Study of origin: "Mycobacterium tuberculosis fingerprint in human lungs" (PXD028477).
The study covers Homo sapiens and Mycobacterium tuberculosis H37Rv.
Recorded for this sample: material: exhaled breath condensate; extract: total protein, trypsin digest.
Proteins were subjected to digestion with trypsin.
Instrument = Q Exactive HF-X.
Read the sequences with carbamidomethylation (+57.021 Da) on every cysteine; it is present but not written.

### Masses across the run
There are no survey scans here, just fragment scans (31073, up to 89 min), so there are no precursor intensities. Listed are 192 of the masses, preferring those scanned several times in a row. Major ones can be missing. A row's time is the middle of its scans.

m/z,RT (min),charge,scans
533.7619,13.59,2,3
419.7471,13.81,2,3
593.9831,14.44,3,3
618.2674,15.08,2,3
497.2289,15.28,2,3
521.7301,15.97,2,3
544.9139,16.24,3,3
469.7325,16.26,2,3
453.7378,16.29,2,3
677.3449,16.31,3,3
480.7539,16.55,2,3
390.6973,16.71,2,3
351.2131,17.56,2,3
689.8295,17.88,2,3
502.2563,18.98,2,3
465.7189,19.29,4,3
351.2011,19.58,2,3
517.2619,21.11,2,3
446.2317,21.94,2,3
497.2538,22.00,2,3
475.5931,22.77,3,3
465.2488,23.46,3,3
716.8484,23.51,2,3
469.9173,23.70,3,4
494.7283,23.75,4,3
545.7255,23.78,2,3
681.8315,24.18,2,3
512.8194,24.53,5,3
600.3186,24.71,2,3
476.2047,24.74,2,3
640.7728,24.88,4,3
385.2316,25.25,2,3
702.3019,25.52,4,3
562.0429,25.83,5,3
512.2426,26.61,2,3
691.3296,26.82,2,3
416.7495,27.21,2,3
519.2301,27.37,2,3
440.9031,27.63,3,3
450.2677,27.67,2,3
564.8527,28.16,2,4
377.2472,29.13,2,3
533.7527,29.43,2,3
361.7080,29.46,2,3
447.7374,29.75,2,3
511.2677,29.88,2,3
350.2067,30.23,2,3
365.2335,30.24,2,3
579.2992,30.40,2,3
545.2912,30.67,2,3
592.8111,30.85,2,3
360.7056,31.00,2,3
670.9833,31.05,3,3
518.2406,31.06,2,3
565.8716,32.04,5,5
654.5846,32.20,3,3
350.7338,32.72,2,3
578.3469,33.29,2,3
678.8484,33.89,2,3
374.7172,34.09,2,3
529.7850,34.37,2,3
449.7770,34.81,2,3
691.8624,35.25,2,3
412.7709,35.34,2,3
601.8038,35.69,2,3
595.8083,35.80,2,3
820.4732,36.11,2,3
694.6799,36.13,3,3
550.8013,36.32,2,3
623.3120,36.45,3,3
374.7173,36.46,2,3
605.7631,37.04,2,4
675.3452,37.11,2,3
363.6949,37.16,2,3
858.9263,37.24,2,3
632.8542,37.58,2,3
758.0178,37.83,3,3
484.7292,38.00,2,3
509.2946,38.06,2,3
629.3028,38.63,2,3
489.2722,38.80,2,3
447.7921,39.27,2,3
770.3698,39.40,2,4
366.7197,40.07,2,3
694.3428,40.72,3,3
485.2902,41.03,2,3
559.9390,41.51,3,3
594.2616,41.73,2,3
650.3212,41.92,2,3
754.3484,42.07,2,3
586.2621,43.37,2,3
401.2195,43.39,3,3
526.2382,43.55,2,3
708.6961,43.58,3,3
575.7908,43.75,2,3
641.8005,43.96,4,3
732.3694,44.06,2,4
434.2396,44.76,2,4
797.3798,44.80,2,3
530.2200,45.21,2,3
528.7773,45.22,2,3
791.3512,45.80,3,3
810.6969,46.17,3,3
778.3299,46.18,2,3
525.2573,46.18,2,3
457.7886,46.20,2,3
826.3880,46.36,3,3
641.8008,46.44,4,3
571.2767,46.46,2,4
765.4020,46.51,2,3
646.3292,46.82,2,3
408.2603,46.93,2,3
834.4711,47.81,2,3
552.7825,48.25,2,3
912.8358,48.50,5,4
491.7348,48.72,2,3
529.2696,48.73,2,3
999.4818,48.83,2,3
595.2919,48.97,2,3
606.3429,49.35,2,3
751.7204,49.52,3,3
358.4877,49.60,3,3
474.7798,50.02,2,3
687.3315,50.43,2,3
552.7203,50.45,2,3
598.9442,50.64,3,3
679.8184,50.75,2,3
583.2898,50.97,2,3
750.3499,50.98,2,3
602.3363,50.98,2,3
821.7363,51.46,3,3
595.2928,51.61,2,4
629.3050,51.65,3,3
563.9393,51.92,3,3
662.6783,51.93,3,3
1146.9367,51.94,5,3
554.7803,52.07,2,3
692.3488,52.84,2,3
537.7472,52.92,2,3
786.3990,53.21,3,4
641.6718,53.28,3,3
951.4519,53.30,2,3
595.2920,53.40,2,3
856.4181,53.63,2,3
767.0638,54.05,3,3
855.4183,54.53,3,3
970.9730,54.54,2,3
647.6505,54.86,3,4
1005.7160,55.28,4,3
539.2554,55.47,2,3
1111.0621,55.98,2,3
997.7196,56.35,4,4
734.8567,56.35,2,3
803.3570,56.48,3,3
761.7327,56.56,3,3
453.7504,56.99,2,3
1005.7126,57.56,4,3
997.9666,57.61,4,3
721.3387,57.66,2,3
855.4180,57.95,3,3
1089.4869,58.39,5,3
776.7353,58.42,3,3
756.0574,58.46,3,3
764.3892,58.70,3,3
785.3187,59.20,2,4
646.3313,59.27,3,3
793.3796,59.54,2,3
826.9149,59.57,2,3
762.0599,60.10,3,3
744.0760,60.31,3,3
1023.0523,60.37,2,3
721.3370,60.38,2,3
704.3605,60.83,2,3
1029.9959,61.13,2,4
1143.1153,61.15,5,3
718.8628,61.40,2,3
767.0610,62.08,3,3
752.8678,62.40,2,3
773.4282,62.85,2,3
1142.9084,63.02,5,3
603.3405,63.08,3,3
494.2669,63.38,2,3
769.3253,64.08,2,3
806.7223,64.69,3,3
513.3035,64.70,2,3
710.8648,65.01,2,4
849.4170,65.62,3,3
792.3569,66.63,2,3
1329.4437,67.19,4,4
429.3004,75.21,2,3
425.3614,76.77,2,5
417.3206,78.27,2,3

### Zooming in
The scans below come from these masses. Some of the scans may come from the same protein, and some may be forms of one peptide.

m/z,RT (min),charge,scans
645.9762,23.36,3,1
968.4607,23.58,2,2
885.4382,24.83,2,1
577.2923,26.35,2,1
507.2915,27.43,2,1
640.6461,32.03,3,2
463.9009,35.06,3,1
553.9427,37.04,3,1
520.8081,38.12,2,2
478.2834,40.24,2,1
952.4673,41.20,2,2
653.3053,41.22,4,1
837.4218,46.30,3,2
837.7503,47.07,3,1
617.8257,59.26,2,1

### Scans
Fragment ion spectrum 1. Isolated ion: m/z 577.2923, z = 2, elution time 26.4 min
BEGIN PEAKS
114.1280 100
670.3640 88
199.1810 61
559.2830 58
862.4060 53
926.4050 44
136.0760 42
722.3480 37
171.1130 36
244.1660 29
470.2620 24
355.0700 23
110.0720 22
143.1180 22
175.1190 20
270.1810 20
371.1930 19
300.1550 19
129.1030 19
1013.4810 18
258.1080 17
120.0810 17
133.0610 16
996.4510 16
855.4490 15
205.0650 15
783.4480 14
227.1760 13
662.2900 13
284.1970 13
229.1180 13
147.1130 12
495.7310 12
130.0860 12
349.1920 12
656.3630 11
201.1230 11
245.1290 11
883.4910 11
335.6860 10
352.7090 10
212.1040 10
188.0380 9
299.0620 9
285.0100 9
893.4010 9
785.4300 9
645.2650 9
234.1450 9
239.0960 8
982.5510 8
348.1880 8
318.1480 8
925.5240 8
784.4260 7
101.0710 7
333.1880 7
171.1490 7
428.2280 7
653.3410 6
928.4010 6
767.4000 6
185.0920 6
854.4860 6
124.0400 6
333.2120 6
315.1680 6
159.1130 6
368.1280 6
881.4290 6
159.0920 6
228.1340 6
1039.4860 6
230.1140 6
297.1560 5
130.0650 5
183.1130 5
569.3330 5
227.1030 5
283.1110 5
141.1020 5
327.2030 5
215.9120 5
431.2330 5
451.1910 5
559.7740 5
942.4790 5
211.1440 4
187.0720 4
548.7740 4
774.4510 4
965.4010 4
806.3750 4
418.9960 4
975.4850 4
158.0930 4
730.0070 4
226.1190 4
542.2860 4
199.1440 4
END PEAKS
Best candidate: LLGM(+15.99)YPEGTR at M+1 - 99%
Protein: 1-acylglycerol-3-phosphate O-acyltransferase (Rv2182c, O53516, Mycobacterium tuberculosis)
Peak annotations: immonium Y = 136.0760, y1-NH3 = 158.0930, y1 = 175.1190, a2 = 199.1810, b2 = 227.1760, b3 = 284.1970, int LGM(+15.99) = 318.1480, y3 = 333.1880, int GM(+15.99)Y = 368.1280, b4 = 431.2330, y5 = 559.2830, y6 = 722.3480, y8-CH4SO = 862.4060, y8 = 926.4050, y9-CH4SO = 975.4850, y9 = 1039.4860

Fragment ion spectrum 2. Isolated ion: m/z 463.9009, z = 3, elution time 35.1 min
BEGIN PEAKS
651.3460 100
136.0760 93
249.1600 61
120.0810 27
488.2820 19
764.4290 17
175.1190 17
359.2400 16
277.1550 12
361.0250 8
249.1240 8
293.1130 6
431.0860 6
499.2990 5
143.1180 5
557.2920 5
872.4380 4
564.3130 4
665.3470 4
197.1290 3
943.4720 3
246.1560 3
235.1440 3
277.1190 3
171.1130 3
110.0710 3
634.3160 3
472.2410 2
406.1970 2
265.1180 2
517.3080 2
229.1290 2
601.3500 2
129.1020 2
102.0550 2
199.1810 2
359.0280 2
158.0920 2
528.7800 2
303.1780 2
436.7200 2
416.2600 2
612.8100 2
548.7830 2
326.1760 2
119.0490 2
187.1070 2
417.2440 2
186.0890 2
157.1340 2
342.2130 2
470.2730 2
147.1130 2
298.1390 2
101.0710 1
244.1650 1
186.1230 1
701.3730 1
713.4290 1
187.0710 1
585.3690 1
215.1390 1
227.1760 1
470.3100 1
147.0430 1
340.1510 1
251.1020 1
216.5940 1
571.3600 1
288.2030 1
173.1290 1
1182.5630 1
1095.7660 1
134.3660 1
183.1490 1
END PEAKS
Best candidate: FEGLAGNHFIER - 99%
Protein: 1-acylglycerol-3-phosphate O-acyltransferase (Rv2182c, O53516, Mycobacterium tuberculosis)
Peak annotations: immonium E = 102.0550, immonium H = 110.0710, immonium F = 120.0810, y1-NH3 = 158.0920, y1 = 175.1190, a2 = 249.1240, b2 = 277.1190, y3 = 417.2440, y7++ = 436.7200, y8++ = 472.2410, y9++ = 528.7800, y10-NH3++ = 548.7830, y10++ = 557.2920, y4 = 564.3130, y11-H2O++ = 612.8100, y5 = 701.3730, y7 = 872.4380, y8 = 943.4720
Probably co-isolated: YLYEIAR/2 at m/z 464.25, with y2 = 246.1560, b2 = 277.1550, y3 = 359.2400, y4 = 488.2820, y5 = 651.3460, y6 = 764.4290

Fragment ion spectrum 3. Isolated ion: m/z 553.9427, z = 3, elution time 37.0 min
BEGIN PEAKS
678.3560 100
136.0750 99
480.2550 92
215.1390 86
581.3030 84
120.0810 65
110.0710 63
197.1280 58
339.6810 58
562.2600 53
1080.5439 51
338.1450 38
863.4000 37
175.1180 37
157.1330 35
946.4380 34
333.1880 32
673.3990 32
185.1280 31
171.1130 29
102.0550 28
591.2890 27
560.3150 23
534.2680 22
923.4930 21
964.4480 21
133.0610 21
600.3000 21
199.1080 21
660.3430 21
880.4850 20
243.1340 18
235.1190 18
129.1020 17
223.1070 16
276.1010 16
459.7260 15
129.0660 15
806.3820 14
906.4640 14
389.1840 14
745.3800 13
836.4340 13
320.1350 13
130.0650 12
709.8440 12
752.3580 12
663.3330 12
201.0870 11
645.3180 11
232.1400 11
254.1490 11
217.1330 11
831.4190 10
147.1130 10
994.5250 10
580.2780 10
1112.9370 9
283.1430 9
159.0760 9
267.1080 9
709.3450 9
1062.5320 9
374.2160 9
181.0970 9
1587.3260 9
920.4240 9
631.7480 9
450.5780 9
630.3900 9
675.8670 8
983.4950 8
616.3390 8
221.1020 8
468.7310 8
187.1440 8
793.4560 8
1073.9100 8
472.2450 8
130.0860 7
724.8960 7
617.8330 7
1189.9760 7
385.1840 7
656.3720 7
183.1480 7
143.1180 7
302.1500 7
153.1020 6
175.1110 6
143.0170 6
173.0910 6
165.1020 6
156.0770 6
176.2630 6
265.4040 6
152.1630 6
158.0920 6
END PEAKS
Best candidate: EIAEHPFGTPTFTGR - 99%
Protein: Protein Rv2993c (Rv2993c, I6Y276, Mycobacterium tuberculosis)
Peak annotations: a1 = 102.0550, immonium H = 110.0710, immonium F = 120.0810, int IA-CO = 157.1330, y1-NH3 = 158.0920, int GT = 159.0760, int TP-CO = 171.1130, int AE-CO = 173.0910, y1 = 175.1180, int TP-H2O = 181.0970, int IA = 185.1280, int TP = 199.1080, int AE = 201.0870, a2 = 215.1390, y2 = 232.1400, int HP = 235.1190, b2 = 243.1340, int EH = 267.1080, int PFG = 302.1500, int AEH-H2O = 320.1350, y3 = 333.1880, int AEH = 338.1450, y6++ = 339.6810, y4 = 480.2550, b5-H2O = 562.2600, b5 = 580.2780, y5 = 581.3030, y11-H2O++ = 600.3000, y6-H2O = 660.3430, y6 = 678.3560, y13++ = 709.3450, y13++ isotope = 709.8440, b7-H2O = 806.3820, b8-H2O = 863.4000, b9-H2O = 964.4480, y9 = 983.4950, y10-H2O = 1062.5320, y10 = 1080.5439

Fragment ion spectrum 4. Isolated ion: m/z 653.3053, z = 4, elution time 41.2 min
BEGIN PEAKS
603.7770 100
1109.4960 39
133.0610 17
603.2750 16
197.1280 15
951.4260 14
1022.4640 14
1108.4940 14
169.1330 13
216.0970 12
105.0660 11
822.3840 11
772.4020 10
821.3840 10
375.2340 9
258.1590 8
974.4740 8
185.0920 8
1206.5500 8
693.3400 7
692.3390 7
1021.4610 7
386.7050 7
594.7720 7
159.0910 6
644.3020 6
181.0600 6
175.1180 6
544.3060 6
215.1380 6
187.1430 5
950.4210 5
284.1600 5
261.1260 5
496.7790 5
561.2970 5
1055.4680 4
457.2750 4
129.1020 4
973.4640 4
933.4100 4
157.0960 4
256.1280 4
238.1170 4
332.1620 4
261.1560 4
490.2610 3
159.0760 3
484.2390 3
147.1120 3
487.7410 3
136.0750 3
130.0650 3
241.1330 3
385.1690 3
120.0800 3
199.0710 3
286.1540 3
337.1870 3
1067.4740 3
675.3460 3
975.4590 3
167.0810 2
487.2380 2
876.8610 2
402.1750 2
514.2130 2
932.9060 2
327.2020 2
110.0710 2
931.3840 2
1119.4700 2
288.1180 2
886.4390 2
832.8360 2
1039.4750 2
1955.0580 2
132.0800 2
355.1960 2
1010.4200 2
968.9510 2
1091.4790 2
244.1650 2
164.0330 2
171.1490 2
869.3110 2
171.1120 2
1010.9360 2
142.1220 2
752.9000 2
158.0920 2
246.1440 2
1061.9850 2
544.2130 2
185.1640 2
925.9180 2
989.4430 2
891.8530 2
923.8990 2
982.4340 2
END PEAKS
Best candidate: DGSHYKITGTATGVDM(+15.99)ANPMSPVNK at M+3 - 50%; else DGSHYKITGTATGVDM(+15.99)AN(+0.98)PMSPVNK at M+2 - 40%
Protein: Lipoprotein LpqH (lpqH, P9WK61, Mycobacterium tuberculosis)
Peak annotations under the best match: immonium H = 110.0710, y1-H2O = 129.1020, immonium Y = 136.0750, y1 = 147.1120, y2 = 261.1560, y7++ = 386.7050, y4 = 457.2750, y5 = 544.3060, y6 = 675.3460, y7 = 772.4020, y8 = 886.4390

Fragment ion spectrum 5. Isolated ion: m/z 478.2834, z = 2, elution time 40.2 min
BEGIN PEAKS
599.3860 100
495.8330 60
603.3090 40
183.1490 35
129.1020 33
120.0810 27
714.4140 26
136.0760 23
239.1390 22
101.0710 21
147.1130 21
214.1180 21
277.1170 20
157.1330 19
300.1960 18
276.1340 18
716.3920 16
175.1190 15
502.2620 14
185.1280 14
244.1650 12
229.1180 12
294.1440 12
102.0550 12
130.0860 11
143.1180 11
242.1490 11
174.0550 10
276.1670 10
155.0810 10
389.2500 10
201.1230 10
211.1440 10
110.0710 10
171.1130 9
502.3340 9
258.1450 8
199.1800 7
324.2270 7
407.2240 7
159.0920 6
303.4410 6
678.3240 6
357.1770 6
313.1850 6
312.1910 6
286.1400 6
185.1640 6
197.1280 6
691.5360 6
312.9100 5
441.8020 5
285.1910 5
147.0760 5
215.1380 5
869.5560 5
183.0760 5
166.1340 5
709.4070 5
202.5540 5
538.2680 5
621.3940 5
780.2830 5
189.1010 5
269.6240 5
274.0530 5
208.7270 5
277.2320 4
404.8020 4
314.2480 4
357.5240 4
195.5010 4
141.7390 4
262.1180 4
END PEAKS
Best candidate: AGIDPITLR - 98%
Protein: Probable polyketide synthase Pks7 (pks7, P94996, Mycobacterium tuberculosis)
Peak annotations: a2 = 101.0710, y1 = 175.1190, b3 = 242.1490, int GID = 286.1400, y5++ = 300.1960, int PIT = 312.1910, b4 = 357.1770, y3 = 389.2500, y4 = 502.3340, y5 = 599.3860, y6 = 714.4140

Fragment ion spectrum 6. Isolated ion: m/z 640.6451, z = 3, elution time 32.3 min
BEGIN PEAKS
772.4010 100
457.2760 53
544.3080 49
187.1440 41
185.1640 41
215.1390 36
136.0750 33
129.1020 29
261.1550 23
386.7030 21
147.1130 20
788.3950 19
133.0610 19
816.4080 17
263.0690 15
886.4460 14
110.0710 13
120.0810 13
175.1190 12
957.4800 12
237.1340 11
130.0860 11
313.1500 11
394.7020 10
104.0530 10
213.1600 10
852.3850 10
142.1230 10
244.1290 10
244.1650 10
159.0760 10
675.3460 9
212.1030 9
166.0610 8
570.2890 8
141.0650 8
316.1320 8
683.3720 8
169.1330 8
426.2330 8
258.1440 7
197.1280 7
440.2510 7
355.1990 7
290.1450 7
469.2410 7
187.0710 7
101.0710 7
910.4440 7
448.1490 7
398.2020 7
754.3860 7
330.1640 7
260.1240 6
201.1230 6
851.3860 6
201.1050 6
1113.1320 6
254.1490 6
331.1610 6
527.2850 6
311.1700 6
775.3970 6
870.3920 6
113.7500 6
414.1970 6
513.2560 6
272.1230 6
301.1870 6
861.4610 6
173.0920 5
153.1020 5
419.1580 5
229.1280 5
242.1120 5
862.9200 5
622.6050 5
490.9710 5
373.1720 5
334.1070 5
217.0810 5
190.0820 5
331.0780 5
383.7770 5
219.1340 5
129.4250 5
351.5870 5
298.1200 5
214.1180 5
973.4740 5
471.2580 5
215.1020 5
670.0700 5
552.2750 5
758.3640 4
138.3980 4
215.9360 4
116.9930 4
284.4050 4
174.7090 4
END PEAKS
Best candidate: ITGTATGVDM(+15.99)ANPMSPVNK - 99%
Protein: Lipoprotein LpqH (lpqH, P9WK61, Mycobacterium tuberculosis)
Peak annotations: immonium M = 104.0530, y1-H2O = 129.1020, y1-NH3 = 130.0860, int TG-H2O = 141.0650, y1 = 147.1130, int TG = 159.0760, int TA = 173.0920, a2 = 187.1440, b2-H2O = 197.1280, int NP = 212.1030, int VN = 214.1180, int VD = 215.1020, b2 = 215.1390, int TGT-H2O = 242.1120, y2-NH3 = 244.1290, a3 = 244.1650, b3-H2O = 254.1490, int TGV = 258.1440, int TGT = 260.1240, y2 = 261.1550, int DM(+15.99) = 263.0690, int GVD = 272.1230, int PMS-H2O = 298.1200, int PVN = 311.1700, int PMS = 316.1320, int TGTA = 331.1610, int DM(+15.99)A = 334.1070, b4-H2O = 355.1990, int TGVD = 373.1720, y7++ = 386.7030, int SPVN = 398.2020, int GVDM(+15.99) = 419.1580, b5-H2O = 426.2330, y4-NH3 = 440.2510, int DM(+15.99)AN = 448.1490, y4 = 457.2760, b6-H2O = 527.2850, y5 = 544.3080, y6 = 675.3460, b8-H2O = 683.3720, y7-H2O = 754.3860, y7 = 772.4010, b9 = 816.4080, y8 = 886.4460, y9 = 957.4800

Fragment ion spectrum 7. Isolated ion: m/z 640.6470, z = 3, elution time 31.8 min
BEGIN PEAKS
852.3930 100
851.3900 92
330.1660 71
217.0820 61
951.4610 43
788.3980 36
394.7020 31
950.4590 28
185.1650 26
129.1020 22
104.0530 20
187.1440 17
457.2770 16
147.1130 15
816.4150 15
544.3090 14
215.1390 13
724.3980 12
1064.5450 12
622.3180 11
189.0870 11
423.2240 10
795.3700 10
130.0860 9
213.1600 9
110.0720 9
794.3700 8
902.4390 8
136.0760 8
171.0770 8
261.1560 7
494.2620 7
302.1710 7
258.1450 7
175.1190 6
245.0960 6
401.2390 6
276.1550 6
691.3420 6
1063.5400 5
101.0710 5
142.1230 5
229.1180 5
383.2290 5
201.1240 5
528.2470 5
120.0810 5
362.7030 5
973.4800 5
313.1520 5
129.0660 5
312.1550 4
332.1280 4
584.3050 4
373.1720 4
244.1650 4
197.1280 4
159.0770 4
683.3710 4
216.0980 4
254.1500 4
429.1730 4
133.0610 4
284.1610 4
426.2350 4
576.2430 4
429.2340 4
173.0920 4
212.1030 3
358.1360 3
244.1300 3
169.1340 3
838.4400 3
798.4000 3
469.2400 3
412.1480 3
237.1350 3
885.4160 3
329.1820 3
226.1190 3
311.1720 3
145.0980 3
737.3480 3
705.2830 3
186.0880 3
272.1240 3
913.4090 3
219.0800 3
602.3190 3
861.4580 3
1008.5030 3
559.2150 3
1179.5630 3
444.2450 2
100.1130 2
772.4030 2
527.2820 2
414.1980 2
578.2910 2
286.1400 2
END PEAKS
The same precursor as scan 6. A modification may sit on another residue here, which would move the fragments between the two sites. Shared peaks include scan 6's b2, b9, y1, y2, y4 and y5.
Best candidate: ITGTATGVDMANPM(+15.99)SPVNK - 99%
Protein: Lipoprotein LpqH (lpqH, P9WK61, Mycobacterium tuberculosis)
Peak annotations: immonium M = 104.0530, y1-H2O = 129.1020, y1-NH3 = 130.0860, y1 = 147.1130, a2 = 187.1440, b2-H2O = 197.1280, b2 = 215.1390, y2-NH3 = 244.1300, a3 = 244.1650, b3-H2O = 254.1500, int TGV = 258.1450, y2 = 261.1560, int GVD = 272.1240, int SPV = 284.1610, int PVN = 311.1720, int ATGV = 329.1820, int PM(+15.99)S = 332.1280, y7-CH4SO++ = 362.7030, int TGVD = 373.1720, y7++ = 394.7020, b5-H2O = 426.2350, b5 = 444.2450, y4 = 457.2770, b6-H2O = 527.2820, int PM(+15.99)SPV = 528.2470, y5 = 544.3090, b7-H2O = 584.3050, b7 = 602.3190, b8-H2O = 683.3710, y6 = 691.3420, y7-CH4SO = 724.3980, y7 = 788.3980, b9-H2O = 798.4000, b9 = 816.4150, y8-CH4SO = 838.4400, y8-NH3 = 885.4160, y8 = 902.4390, y9 = 973.4800
Probably co-isolated: TDLVGGDQAFEK/2 at m/z 640.31, with b2 = 217.0820, y2 = 276.1550, b3 = 330.1660, y3 = 423.2240, b4 = 429.2340, y4 = 494.2620, y5 = 622.3180, y6 = 737.3480, y7 = 794.3700, y8 = 851.3900, y9 = 950.4590, y10 = 1063.5400

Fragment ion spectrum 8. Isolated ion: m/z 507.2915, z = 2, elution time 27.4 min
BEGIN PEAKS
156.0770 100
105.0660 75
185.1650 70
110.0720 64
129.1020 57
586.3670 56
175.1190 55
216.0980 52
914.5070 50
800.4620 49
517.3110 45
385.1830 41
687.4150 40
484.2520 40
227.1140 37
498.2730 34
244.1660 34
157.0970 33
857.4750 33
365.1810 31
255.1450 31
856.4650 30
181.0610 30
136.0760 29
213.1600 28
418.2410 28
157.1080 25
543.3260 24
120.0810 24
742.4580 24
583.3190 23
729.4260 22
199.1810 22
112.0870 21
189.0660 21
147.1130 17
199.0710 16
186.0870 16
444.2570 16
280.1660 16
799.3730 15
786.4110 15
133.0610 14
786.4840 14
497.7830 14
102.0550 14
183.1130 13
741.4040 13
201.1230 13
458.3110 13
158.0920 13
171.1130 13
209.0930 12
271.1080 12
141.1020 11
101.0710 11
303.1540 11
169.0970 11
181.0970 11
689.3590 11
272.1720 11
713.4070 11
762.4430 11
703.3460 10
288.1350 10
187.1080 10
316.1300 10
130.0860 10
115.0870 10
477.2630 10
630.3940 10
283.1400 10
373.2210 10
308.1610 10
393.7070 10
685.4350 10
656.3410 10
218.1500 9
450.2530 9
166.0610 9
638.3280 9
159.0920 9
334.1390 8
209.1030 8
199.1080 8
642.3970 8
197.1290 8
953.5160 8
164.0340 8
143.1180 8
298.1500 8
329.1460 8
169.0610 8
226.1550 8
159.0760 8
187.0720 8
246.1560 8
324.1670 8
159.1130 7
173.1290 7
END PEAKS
Best candidate: VGDGVQVLAR - 99%
Protein: Pyridoxal 5'-phosphate synthase subunit PdxT (pdxT, P9WII7, Mycobacterium tuberculosis)
Peak annotations: immonium Q = 101.0710, immonium R-NH3 = 112.0870, a2 = 129.1020, b2 = 157.0970, y1-H2O = 157.1080, y1-NH3 = 158.0920, y1 = 175.1190, y2 = 246.1560, b4 = 329.1460, y4 = 458.3110, y5 = 586.3670, y6 = 685.4350, y7 = 742.4580, y9 = 914.5070

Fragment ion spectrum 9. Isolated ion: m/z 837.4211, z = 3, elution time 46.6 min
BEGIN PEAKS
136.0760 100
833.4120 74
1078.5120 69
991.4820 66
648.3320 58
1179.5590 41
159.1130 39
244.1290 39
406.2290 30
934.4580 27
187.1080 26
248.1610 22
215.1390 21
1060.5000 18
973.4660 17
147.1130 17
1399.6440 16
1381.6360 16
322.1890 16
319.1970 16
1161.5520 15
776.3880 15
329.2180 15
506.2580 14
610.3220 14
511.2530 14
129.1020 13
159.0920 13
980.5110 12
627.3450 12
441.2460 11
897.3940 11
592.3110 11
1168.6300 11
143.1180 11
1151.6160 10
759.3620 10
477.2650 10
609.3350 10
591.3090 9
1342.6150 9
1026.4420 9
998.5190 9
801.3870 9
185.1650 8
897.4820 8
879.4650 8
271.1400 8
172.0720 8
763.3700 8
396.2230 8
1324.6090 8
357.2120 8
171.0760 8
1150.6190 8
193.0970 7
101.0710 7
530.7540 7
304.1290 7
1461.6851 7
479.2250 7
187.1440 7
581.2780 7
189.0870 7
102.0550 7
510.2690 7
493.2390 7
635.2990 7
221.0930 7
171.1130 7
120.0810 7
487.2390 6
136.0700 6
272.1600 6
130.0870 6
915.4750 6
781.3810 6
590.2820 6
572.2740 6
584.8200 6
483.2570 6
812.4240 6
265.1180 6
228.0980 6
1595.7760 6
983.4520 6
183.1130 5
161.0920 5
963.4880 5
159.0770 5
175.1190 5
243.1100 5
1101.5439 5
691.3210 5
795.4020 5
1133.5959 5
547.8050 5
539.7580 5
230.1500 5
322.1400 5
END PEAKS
Best candidate: SVGLGNVNGVTLGYTSGTGQGNASATK - 99%
Protein: Lipoprotein LpqH (lpqH, P9WK61, Mycobacterium tuberculosis)
Peak annotations: immonium Q = 101.0710, y1-H2O = 129.1020, y1-NH3 = 130.0870, immonium Y = 136.0760, int GL-CO = 143.1180, y1 = 147.1130, int GT = 159.0770, a2 = 159.1130, int TS-CO = 161.0920, int TS-H2O = 171.0760, int GL = 171.1130, int GN = 172.0720, b2 = 187.1080, int TL-CO = 187.1440, int TS = 189.0870, int GY-CO = 193.0970, int TL = 215.1390, int GY = 221.0930, y2-H2O = 230.1500, int GQG = 243.1100, b3 = 244.1290, y2 = 248.1610, int YT = 265.1180, int GNV = 271.1400, int TLG = 272.1600, int GYT-H2O = 304.1290, y3 = 319.1970, int GYT = 322.1400, a4 = 329.2180, b4 = 357.2120, b5-H2O = 396.2230, y4 = 406.2290, y5 = 477.2650, y11-H2O++ = 487.2390, b6-H2O = 510.2690, b6-NH3 = 511.2530, y12-H2O++ = 530.7540, y12++ = 539.7580, y13-H2O++ = 581.2780, y13++ = 590.2820, y6 = 591.3090, b7-H2O = 609.3350, b7-NH3 = 610.3220, b7 = 627.3450, y7 = 648.3320, y15-H2O++ = 691.3210, y8-NH3 = 759.3620, y8 = 776.3880, b9-NH3 = 781.3810, y9 = 833.4120, b10-H2O = 879.4650, b10 = 897.4820, y10 = 934.4580, y11-H2O = 973.4660, b11-H2O = 980.5110, y11 = 991.4820, b11 = 998.5190, y12-H2O = 1060.5000, y12 = 1078.5120, b13-H2O = 1150.6190, b13-NH3 = 1151.6160, y13-H2O = 1161.5520, b13 = 1168.6300, y13 = 1179.5590, y14-H2O = 1324.6090, y14 = 1342.6150, y15-H2O = 1381.6360, y15 = 1399.6440, y17-H2O = 1595.7760
Probably co-isolated: EIETYHNLLEGGQEDFESSGAGK/3 at m/z 837.38, with y6 = 506.2580, y7 = 635.2990, y9 = 897.3940, y10 = 1026.4420

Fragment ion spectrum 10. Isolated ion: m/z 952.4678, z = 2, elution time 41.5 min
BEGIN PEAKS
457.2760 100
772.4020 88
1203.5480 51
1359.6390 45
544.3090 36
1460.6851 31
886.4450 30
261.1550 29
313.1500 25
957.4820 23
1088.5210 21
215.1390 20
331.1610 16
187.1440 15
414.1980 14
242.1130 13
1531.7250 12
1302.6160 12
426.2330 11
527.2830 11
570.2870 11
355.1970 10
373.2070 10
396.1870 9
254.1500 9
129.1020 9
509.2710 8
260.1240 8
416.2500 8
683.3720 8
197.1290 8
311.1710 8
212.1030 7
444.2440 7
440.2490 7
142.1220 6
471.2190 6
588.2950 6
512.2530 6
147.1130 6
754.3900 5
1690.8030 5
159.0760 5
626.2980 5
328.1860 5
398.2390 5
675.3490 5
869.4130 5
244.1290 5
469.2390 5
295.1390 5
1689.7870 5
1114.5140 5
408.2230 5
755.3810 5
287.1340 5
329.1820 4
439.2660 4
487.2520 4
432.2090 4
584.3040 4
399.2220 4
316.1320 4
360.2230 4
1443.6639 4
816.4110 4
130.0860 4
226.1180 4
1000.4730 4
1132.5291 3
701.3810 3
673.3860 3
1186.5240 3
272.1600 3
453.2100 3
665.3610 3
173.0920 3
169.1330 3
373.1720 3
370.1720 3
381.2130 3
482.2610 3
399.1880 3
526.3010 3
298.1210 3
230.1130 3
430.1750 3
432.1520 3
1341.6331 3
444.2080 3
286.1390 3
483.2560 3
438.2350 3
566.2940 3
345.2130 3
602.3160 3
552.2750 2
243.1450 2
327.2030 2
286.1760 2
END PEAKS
Relative to scan 6, this peptide measures about 15.99 Da lighter. The peaks in common include that scan's y1, y2, y4, y5, y6, y7, y8 and y9.
Best candidate: ITGTATGVDMANPMSPVNK - 99%
Protein: Lipoprotein LpqH (lpqH, P9WK61, Mycobacterium tuberculosis)
Peak annotations: y1-H2O = 129.1020, y1-NH3 = 130.0860, y1 = 147.1130, int TG = 159.0760, int TA = 173.0920, a2 = 187.1440, b2-H2O = 197.1290, int NP = 212.1030, b2 = 215.1390, int GTA = 230.1130, int TGT-H2O = 242.1130, y2-H2O = 243.1450, y2-NH3 = 244.1290, b3-H2O = 254.1500, int TGT = 260.1240, y2 = 261.1550, b3 = 272.1600, int PMS-H2O = 298.1210, int PVN = 311.1710, int PMS = 316.1320, int ATGV = 329.1820, int TGTA = 331.1610, a4 = 345.2130, b4-H2O = 355.1970, y3 = 360.2230, int TGVD = 373.1720, b4 = 373.2070, a5 = 416.2500, b5-H2O = 426.2330, int NPMS = 430.1750, int DMAN = 432.1520, y4-H2O = 439.2660, y4-NH3 = 440.2490, b5 = 444.2440, y4 = 457.2760, int PMSPV = 512.2530, y5-H2O = 526.3010, b6-H2O = 527.2830, y5 = 544.3090, b7-H2O = 584.3040, b7 = 602.3160, int PMSPVN = 626.2980, a8 = 673.3860, y6 = 675.3490, b8-H2O = 683.3720, b8 = 701.3810, y7-H2O = 754.3900, y7-NH3 = 755.3810, y7 = 772.4020, b9 = 816.4110, y8-NH3 = 869.4130, y8 = 886.4450, y9 = 957.4820, b11-H2O = 1000.4730, y10 = 1088.5210, b12-H2O = 1114.5140, b12 = 1132.5291, y11-NH3 = 1186.5240, y11 = 1203.5480, y12 = 1302.6160, y13-H2O = 1341.6331, y13 = 1359.6390, y14-NH3 = 1443.6639, y14 = 1460.6851, y15 = 1531.7250, y17 = 1689.7870, y17 isotope = 1690.8030

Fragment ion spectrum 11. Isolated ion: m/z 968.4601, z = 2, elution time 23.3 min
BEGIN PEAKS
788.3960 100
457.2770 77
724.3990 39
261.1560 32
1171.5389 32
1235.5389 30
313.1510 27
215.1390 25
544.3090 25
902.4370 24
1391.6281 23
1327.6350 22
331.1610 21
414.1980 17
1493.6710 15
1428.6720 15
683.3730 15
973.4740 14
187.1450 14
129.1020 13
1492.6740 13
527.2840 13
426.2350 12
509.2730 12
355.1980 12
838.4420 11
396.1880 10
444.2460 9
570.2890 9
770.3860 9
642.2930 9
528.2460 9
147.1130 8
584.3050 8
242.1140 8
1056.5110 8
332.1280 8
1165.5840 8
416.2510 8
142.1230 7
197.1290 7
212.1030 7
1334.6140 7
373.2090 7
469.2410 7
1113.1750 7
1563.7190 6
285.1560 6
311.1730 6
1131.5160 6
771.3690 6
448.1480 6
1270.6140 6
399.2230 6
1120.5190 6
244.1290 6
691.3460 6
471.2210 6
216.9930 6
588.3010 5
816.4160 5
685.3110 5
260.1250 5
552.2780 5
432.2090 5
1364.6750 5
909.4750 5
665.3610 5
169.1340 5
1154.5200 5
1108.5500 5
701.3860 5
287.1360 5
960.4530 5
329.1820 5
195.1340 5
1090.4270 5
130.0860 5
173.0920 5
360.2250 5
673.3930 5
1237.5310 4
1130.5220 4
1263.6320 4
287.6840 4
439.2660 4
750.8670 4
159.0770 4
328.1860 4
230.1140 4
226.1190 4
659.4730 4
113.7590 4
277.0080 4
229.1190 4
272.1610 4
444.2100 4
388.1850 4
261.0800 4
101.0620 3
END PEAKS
Against scan 7, the neutral mass is about 15.99 Da heavier. Shared peaks include that scan's y1, y2, y4, y5, y6, y7, y8 and y9.
Best candidate: ITGTATGVDM(+15.99)ANPM(+15.99)SPVNK - 99%
Protein: Lipoprotein LpqH (lpqH, P9WK61, Mycobacterium tuberculosis)
Peak annotations: y1-H2O = 129.1020, y1-NH3 = 130.0860, y1 = 147.1130, int TG = 159.0770, int TA = 173.0920, a2 = 187.1450, b2-H2O = 197.1290, int NP = 212.1030, b2 = 215.1390, int GTA = 230.1140, int TGT-H2O = 242.1140, y2-NH3 = 244.1290, int TGT = 260.1250, y2 = 261.1560, b3 = 272.1610, int PVN = 311.1730, int ATGV = 329.1820, int TGTA = 331.1610, int PM(+15.99)S = 332.1280, b4-H2O = 355.1980, y3 = 360.2250, b4 = 373.2090, a5 = 416.2510, b5-H2O = 426.2350, y4-H2O = 439.2660, b5 = 444.2460, int DM(+15.99)AN = 448.1480, y4 = 457.2770, b6-H2O = 527.2840, int PM(+15.99)SPV = 528.2460, y5 = 544.3090, b7-H2O = 584.3050, int PM(+15.99)SPVN = 642.2930, a8 = 673.3930, b8-H2O = 683.3730, y6 = 691.3460, b8 = 701.3860, y7-CH4SO = 724.3990, y7-H2O = 770.3860, y7-NH3 = 771.3690, y7 = 788.3960, b9 = 816.4160, y8-CH4SO = 838.4420, y8 = 902.4370, y9-CH4SO = 909.4750, y9 = 973.4740, y10-CH4SO = 1056.5110, y10 = 1120.5190, b12-H2O = 1130.5220, y11-CH4SO = 1171.5389, y11 = 1235.5389, y12-CH4SO = 1270.6140, y13-CH4SO = 1327.6350, y12 = 1334.6140, y13 = 1391.6281, y14-CH4SO = 1428.6720, y14 = 1492.6740, y14 isotope = 1493.6710, y15 = 1563.7190

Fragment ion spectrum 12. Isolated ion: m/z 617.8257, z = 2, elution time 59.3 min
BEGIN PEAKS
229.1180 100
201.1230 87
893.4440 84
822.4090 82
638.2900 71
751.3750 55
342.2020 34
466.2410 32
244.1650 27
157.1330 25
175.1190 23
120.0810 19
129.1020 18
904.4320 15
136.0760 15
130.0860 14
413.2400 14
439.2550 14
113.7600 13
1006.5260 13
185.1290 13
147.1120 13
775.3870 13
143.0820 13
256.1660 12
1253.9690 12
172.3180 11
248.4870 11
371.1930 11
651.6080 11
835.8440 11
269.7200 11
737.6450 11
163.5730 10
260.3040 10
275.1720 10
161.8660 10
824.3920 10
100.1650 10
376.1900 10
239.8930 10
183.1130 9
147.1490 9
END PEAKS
Best candidate: DLLAALGDQYR - 99%
Protein: Methanethiol S-methyltransferase (mddA, O05883, Mycobacterium tuberculosis)
Peak annotations: immonium Y = 136.0760, int AA = 143.0820, int LA-CO = 157.1330, y1 = 175.1190, int LA = 185.1290, a2 = 201.1230, b2 = 229.1180, int LAA = 256.1660, b3 = 342.2020, y6++ = 376.1900, b4 = 413.2400, y3 = 466.2410, y5 = 638.2900, y6 = 751.3750, y7 = 822.4090, y8 = 893.4440, y9 = 1006.5260

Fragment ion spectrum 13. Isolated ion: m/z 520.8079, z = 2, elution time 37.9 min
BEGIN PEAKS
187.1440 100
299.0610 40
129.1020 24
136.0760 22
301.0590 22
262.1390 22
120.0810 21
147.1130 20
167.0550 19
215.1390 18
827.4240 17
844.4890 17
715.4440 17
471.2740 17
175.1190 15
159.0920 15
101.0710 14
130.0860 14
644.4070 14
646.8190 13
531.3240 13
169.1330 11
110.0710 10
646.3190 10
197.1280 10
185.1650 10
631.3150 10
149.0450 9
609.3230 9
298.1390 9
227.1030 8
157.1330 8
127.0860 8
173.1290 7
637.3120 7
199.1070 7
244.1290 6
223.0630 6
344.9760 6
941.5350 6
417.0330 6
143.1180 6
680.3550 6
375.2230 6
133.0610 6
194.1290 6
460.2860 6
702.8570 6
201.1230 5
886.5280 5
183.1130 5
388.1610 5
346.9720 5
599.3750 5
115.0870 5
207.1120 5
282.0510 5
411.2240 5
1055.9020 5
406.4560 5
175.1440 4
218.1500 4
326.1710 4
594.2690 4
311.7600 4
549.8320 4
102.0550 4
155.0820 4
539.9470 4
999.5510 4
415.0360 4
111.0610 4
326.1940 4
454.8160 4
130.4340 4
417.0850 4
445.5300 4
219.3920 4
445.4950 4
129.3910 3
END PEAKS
Best candidate: VPEALAATLR - 99%
Protein: GTPase HflX (hflX, O33230, Mycobacterium tuberculosis)
Peak annotations: immonium E = 102.0550, a2 = 169.1330, y1 = 175.1190, b2 = 197.1280, b3 = 326.1710, y4 = 460.2860, y9++ = 471.2740, y5 = 531.3240, y6 = 644.4070, y7 = 715.4440, y8 = 844.4890, y9 = 941.5350

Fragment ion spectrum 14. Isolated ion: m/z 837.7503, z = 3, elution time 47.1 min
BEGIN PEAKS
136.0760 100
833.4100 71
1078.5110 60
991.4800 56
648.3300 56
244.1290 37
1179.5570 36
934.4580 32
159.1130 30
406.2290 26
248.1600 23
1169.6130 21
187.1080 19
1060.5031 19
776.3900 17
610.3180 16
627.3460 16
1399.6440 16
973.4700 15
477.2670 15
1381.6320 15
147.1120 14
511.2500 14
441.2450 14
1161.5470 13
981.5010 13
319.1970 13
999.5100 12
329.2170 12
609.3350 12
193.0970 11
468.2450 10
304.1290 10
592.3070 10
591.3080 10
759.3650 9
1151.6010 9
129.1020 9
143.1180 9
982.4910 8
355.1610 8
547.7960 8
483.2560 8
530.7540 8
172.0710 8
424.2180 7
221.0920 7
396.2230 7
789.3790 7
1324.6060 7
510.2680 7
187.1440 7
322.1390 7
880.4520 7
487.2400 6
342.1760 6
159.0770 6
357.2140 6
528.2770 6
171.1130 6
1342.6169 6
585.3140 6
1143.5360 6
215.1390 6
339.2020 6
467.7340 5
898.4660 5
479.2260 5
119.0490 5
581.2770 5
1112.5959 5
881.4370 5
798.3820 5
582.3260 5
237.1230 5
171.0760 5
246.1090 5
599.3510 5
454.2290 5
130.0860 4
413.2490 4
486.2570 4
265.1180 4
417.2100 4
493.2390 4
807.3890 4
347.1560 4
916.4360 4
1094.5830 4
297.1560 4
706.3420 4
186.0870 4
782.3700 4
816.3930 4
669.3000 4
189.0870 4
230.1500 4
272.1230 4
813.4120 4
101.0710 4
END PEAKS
Against scan 9, this peptide measures about 0.99 Da heavier. Recurring here: that scan's y8, y9, y10, y11, y12, y13, y14 and y15. Shifted by that mass: that scan's b10 to 898.4660, b11 to 999.5100, b13 to 1169.6130.
Best candidate: SVGLGNVN(+0.98)GVTLGYTSGTGQGNASATK - 95%
Protein: Lipoprotein LpqH (lpqH, P9WK61, Mycobacterium tuberculosis)
Peak annotations: immonium Q = 101.0710, y1-H2O = 129.1020, y1-NH3 = 130.0860, immonium Y = 136.0760, int GL-CO = 143.1180, y1 = 147.1120, int GT = 159.0770, a2 = 159.1130, int TS-H2O = 171.0760, int GL = 171.1130, int GN = 172.0710, int GQ = 186.0870, b2 = 187.1080, int TL-CO = 187.1440, int TS = 189.0870, int GY-CO = 193.0970, int TL = 215.1390, int GY = 221.0920, y2-H2O = 230.1500, int YT-CO = 237.1230, b3 = 244.1290, int TSG = 246.1090, y2 = 248.1600, int YT = 265.1180, int VN(+0.98)G = 272.1230, int GYT-H2O = 304.1290, y3 = 319.1970, int GYT = 322.1390, a4 = 329.2170, b4-H2O = 339.2020, int GLGN = 342.1760, int TSGT = 347.1560, b4 = 357.2140, b5-H2O = 396.2230, y4 = 406.2290, y9++ = 417.2100, y10++ = 467.7340, y5 = 477.2670, y11-H2O++ = 487.2400, b6-H2O = 510.2680, b6-NH3 = 511.2500, b6 = 528.2770, y12-H2O++ = 530.7540, y13-H2O++ = 581.2770, y6 = 591.3080, a7 = 599.3510, b7-H2O = 609.3350, b7-NH3 = 610.3180, b7 = 627.3460, y7 = 648.3300, y8-NH3 = 759.3650, y8 = 776.3900, b9-NH3 = 782.3700, y17-H2O++ = 798.3820, y17++ = 807.3890, y9 = 833.4100, b10-H2O = 880.4520, b10-NH3 = 881.4370, b10 = 898.4660, y10 = 934.4580, y11-H2O = 973.4700, b11-H2O = 981.5010, b11-NH3 = 982.4910, y11 = 991.4800, b11 = 999.5100, y12-H2O = 1060.5031, y12 = 1078.5110, b12-H2O = 1094.5830, b12 = 1112.5959, b13-H2O = 1151.6010, y13-H2O = 1161.5470, b13 = 1169.6130, y13 = 1179.5570, y14-H2O = 1324.6060, y14 = 1342.6169, y15-H2O = 1381.6320, y15 = 1399.6440

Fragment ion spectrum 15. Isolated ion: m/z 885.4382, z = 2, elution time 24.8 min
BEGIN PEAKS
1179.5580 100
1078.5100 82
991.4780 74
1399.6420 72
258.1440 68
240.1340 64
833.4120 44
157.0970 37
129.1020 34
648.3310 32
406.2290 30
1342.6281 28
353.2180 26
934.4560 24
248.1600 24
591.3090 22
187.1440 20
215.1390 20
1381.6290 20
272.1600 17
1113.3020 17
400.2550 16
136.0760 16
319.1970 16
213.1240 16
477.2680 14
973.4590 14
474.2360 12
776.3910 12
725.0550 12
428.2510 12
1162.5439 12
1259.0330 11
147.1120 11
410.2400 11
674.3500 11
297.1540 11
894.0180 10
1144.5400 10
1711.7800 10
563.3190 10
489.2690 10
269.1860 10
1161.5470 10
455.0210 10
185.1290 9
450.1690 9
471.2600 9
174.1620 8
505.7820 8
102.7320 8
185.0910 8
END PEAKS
Against scan 9, the neutral mass is about 740.38 Da lighter. Shared peaks include that scan's y7, y8, y9, y10, y11, y12, y14 and y15. Shifted by that mass: scan 9's b10 to 157.0970 (b2 here), b11 to 258.1440 (b3 here), b13 to 428.2510 (b5 here).
Best candidate: GVTLGYTSGTGQGNASATK - 99%
Protein: Lipoprotein LpqH (lpqH, P9WK61, Mycobacterium tuberculosis)
Peak annotations: a2 = 129.1020, immonium Y = 136.0760, y1 = 147.1120, b2 = 157.0970, int TL-CO = 187.1440, int TL = 215.1390, b3-H2O = 240.1340, y2 = 248.1600, b3 = 258.1440, int TLG = 272.1600, y3 = 319.1970, b4-H2O = 353.2180, a5 = 400.2550, y4 = 406.2290, b5-H2O = 410.2400, b5 = 428.2510, y5 = 477.2680, a6 = 563.3190, b6 = 591.3090, y7 = 648.3310, b7-H2O = 674.3500, y8 = 776.3910, y9 = 833.4120, y10 = 934.4560, y11-H2O = 973.4590, y11 = 991.4780, y12 = 1078.5100, b13-H2O = 1161.5470, b13-NH3 = 1162.5439, b13 = 1179.5580, y14 = 1342.6281, y15-H2O = 1381.6290, y15 = 1399.6420

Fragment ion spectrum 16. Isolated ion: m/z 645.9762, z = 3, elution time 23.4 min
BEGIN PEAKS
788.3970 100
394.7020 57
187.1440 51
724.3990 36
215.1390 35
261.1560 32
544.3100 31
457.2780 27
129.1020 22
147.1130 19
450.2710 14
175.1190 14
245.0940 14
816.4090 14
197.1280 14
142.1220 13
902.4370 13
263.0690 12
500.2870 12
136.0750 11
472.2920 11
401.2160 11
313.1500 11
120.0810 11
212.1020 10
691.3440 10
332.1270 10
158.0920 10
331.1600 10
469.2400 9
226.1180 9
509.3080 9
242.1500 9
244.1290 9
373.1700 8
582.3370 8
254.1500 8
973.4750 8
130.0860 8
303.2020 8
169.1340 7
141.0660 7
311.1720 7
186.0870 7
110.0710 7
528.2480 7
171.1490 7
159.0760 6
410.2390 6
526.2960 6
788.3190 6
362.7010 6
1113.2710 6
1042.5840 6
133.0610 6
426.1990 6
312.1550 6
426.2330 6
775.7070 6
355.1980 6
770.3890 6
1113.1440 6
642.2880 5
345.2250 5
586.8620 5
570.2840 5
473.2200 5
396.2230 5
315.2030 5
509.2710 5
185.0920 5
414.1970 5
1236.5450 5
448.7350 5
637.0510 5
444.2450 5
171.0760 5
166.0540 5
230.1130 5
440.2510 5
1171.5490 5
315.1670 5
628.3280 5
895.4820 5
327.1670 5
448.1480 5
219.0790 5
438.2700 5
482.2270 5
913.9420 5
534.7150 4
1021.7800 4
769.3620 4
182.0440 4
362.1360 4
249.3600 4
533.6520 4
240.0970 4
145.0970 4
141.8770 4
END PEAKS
Same neutral mass as scan 11, in a different charge state and at about the same time. The peaks in common include scan 11's y1, y2, y4, y5, y6, y7, y8 and y9.
Best candidate: ITGTATGVDM(+15.99)ANPM(+15.99)SPVNK - 99%
Protein: Lipoprotein LpqH (lpqH, P9WK61, Mycobacterium tuberculosis)
Peak annotations: y1-H2O = 129.1020, y1-NH3 = 130.0860, int TG-H2O = 141.0660, y1 = 147.1130, int AN-CO = 158.0920, int TG = 159.0760, int SP = 185.0920, int AN = 186.0870, a2 = 187.1440, b2-H2O = 197.1280, int NP = 212.1020, b2 = 215.1390, int M(+15.99)A = 219.0790, int GTA = 230.1130, y2-NH3 = 244.1290, int PM(+15.99) = 245.0940, b3-H2O = 254.1500, y2 = 261.1560, int DM(+15.99) = 263.0690, int PVN = 311.1720, int TGTA = 331.1600, int PM(+15.99)S = 332.1270, b4-H2O = 355.1980, int VDM(+15.99) = 362.1360, y7-CH4SO++ = 362.7010, int TGVD = 373.1700, y7++ = 394.7020, b5-H2O = 426.2330, y4-NH3 = 440.2510, b5 = 444.2450, int DM(+15.99)AN = 448.1480, y4 = 457.2780, y5-H2O = 526.2960, int PM(+15.99)SPV = 528.2480, y5 = 544.3100, int PM(+15.99)SPVN = 642.2880, y6 = 691.3440, y7-CH4SO = 724.3990, y7-H2O = 770.3890, y7 = 788.3970, b9 = 816.4090, y8 = 902.4370, y9 = 973.4750

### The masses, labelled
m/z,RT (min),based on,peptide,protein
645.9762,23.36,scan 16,ITGTATGVDM(+15.99)ANPM(+15.99)SPVNK,lpqH
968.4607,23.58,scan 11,ITGTATGVDM(+15.99)ANPM(+15.99)SPVNK,lpqH
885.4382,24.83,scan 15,GVTLGYTSGTGQGNASATK,lpqH
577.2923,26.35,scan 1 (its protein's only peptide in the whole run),LLGM(+15.99)YPEGTR at M+1,1-acylglycerol-3-phosphate O-acyltransferase (O53516) (rests on one peptide)
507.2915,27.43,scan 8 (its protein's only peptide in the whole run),VGDGVQVLAR,pdxT (rests on one peptide)
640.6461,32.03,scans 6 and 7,ITGTATGVDM(+15.99)ANPMSPVNK,lpqH
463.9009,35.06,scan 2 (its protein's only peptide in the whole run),FEGLAGNHFIER,1-acylglycerol-3-phosphate O-acyltransferase (O53516) (rests on one peptide)
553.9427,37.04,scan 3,EIAEHPFGTPTFTGR,Rv2993c
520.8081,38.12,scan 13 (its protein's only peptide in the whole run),VPEALAATLR,hflX (rests on one peptide)
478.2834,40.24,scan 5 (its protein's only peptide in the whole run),AGIDPITLR,pks7 (rests on one peptide)
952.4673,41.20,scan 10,ITGTATGVDMANPMSPVNK,lpqH
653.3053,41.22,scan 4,DGSHYKITGTATGVDM(+15.99)ANPMSPVNK at M+3 (uncertain),lpqH
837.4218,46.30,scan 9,SVGLGNVNGVTLGYTSGTGQGNASATK,lpqH
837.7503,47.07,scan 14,SVGLGNVN(+0.98)GVTLGYTSGTGQGNASATK,lpqH
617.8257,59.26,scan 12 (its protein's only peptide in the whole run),DLLAALGDQYR,mddA (rests on one peptide)

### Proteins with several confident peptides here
- Scans 1 and 2: 2 peptides of 1-acylglycerol-3-phosphate O-acyltransferase (Rv2182c, O53516, Mycobacterium tuberculosis). These scans cover residues 113-122 and 183-194 of its 247 residues.
- Scans 4, 6, 7, 9, 10, 11, 14, 15 and 16: 4 peptides of Lipoprotein LpqH (lpqH, P9WK61, Mycobacterium tuberculosis). These scans cover residues 99-150 of its 159 residues.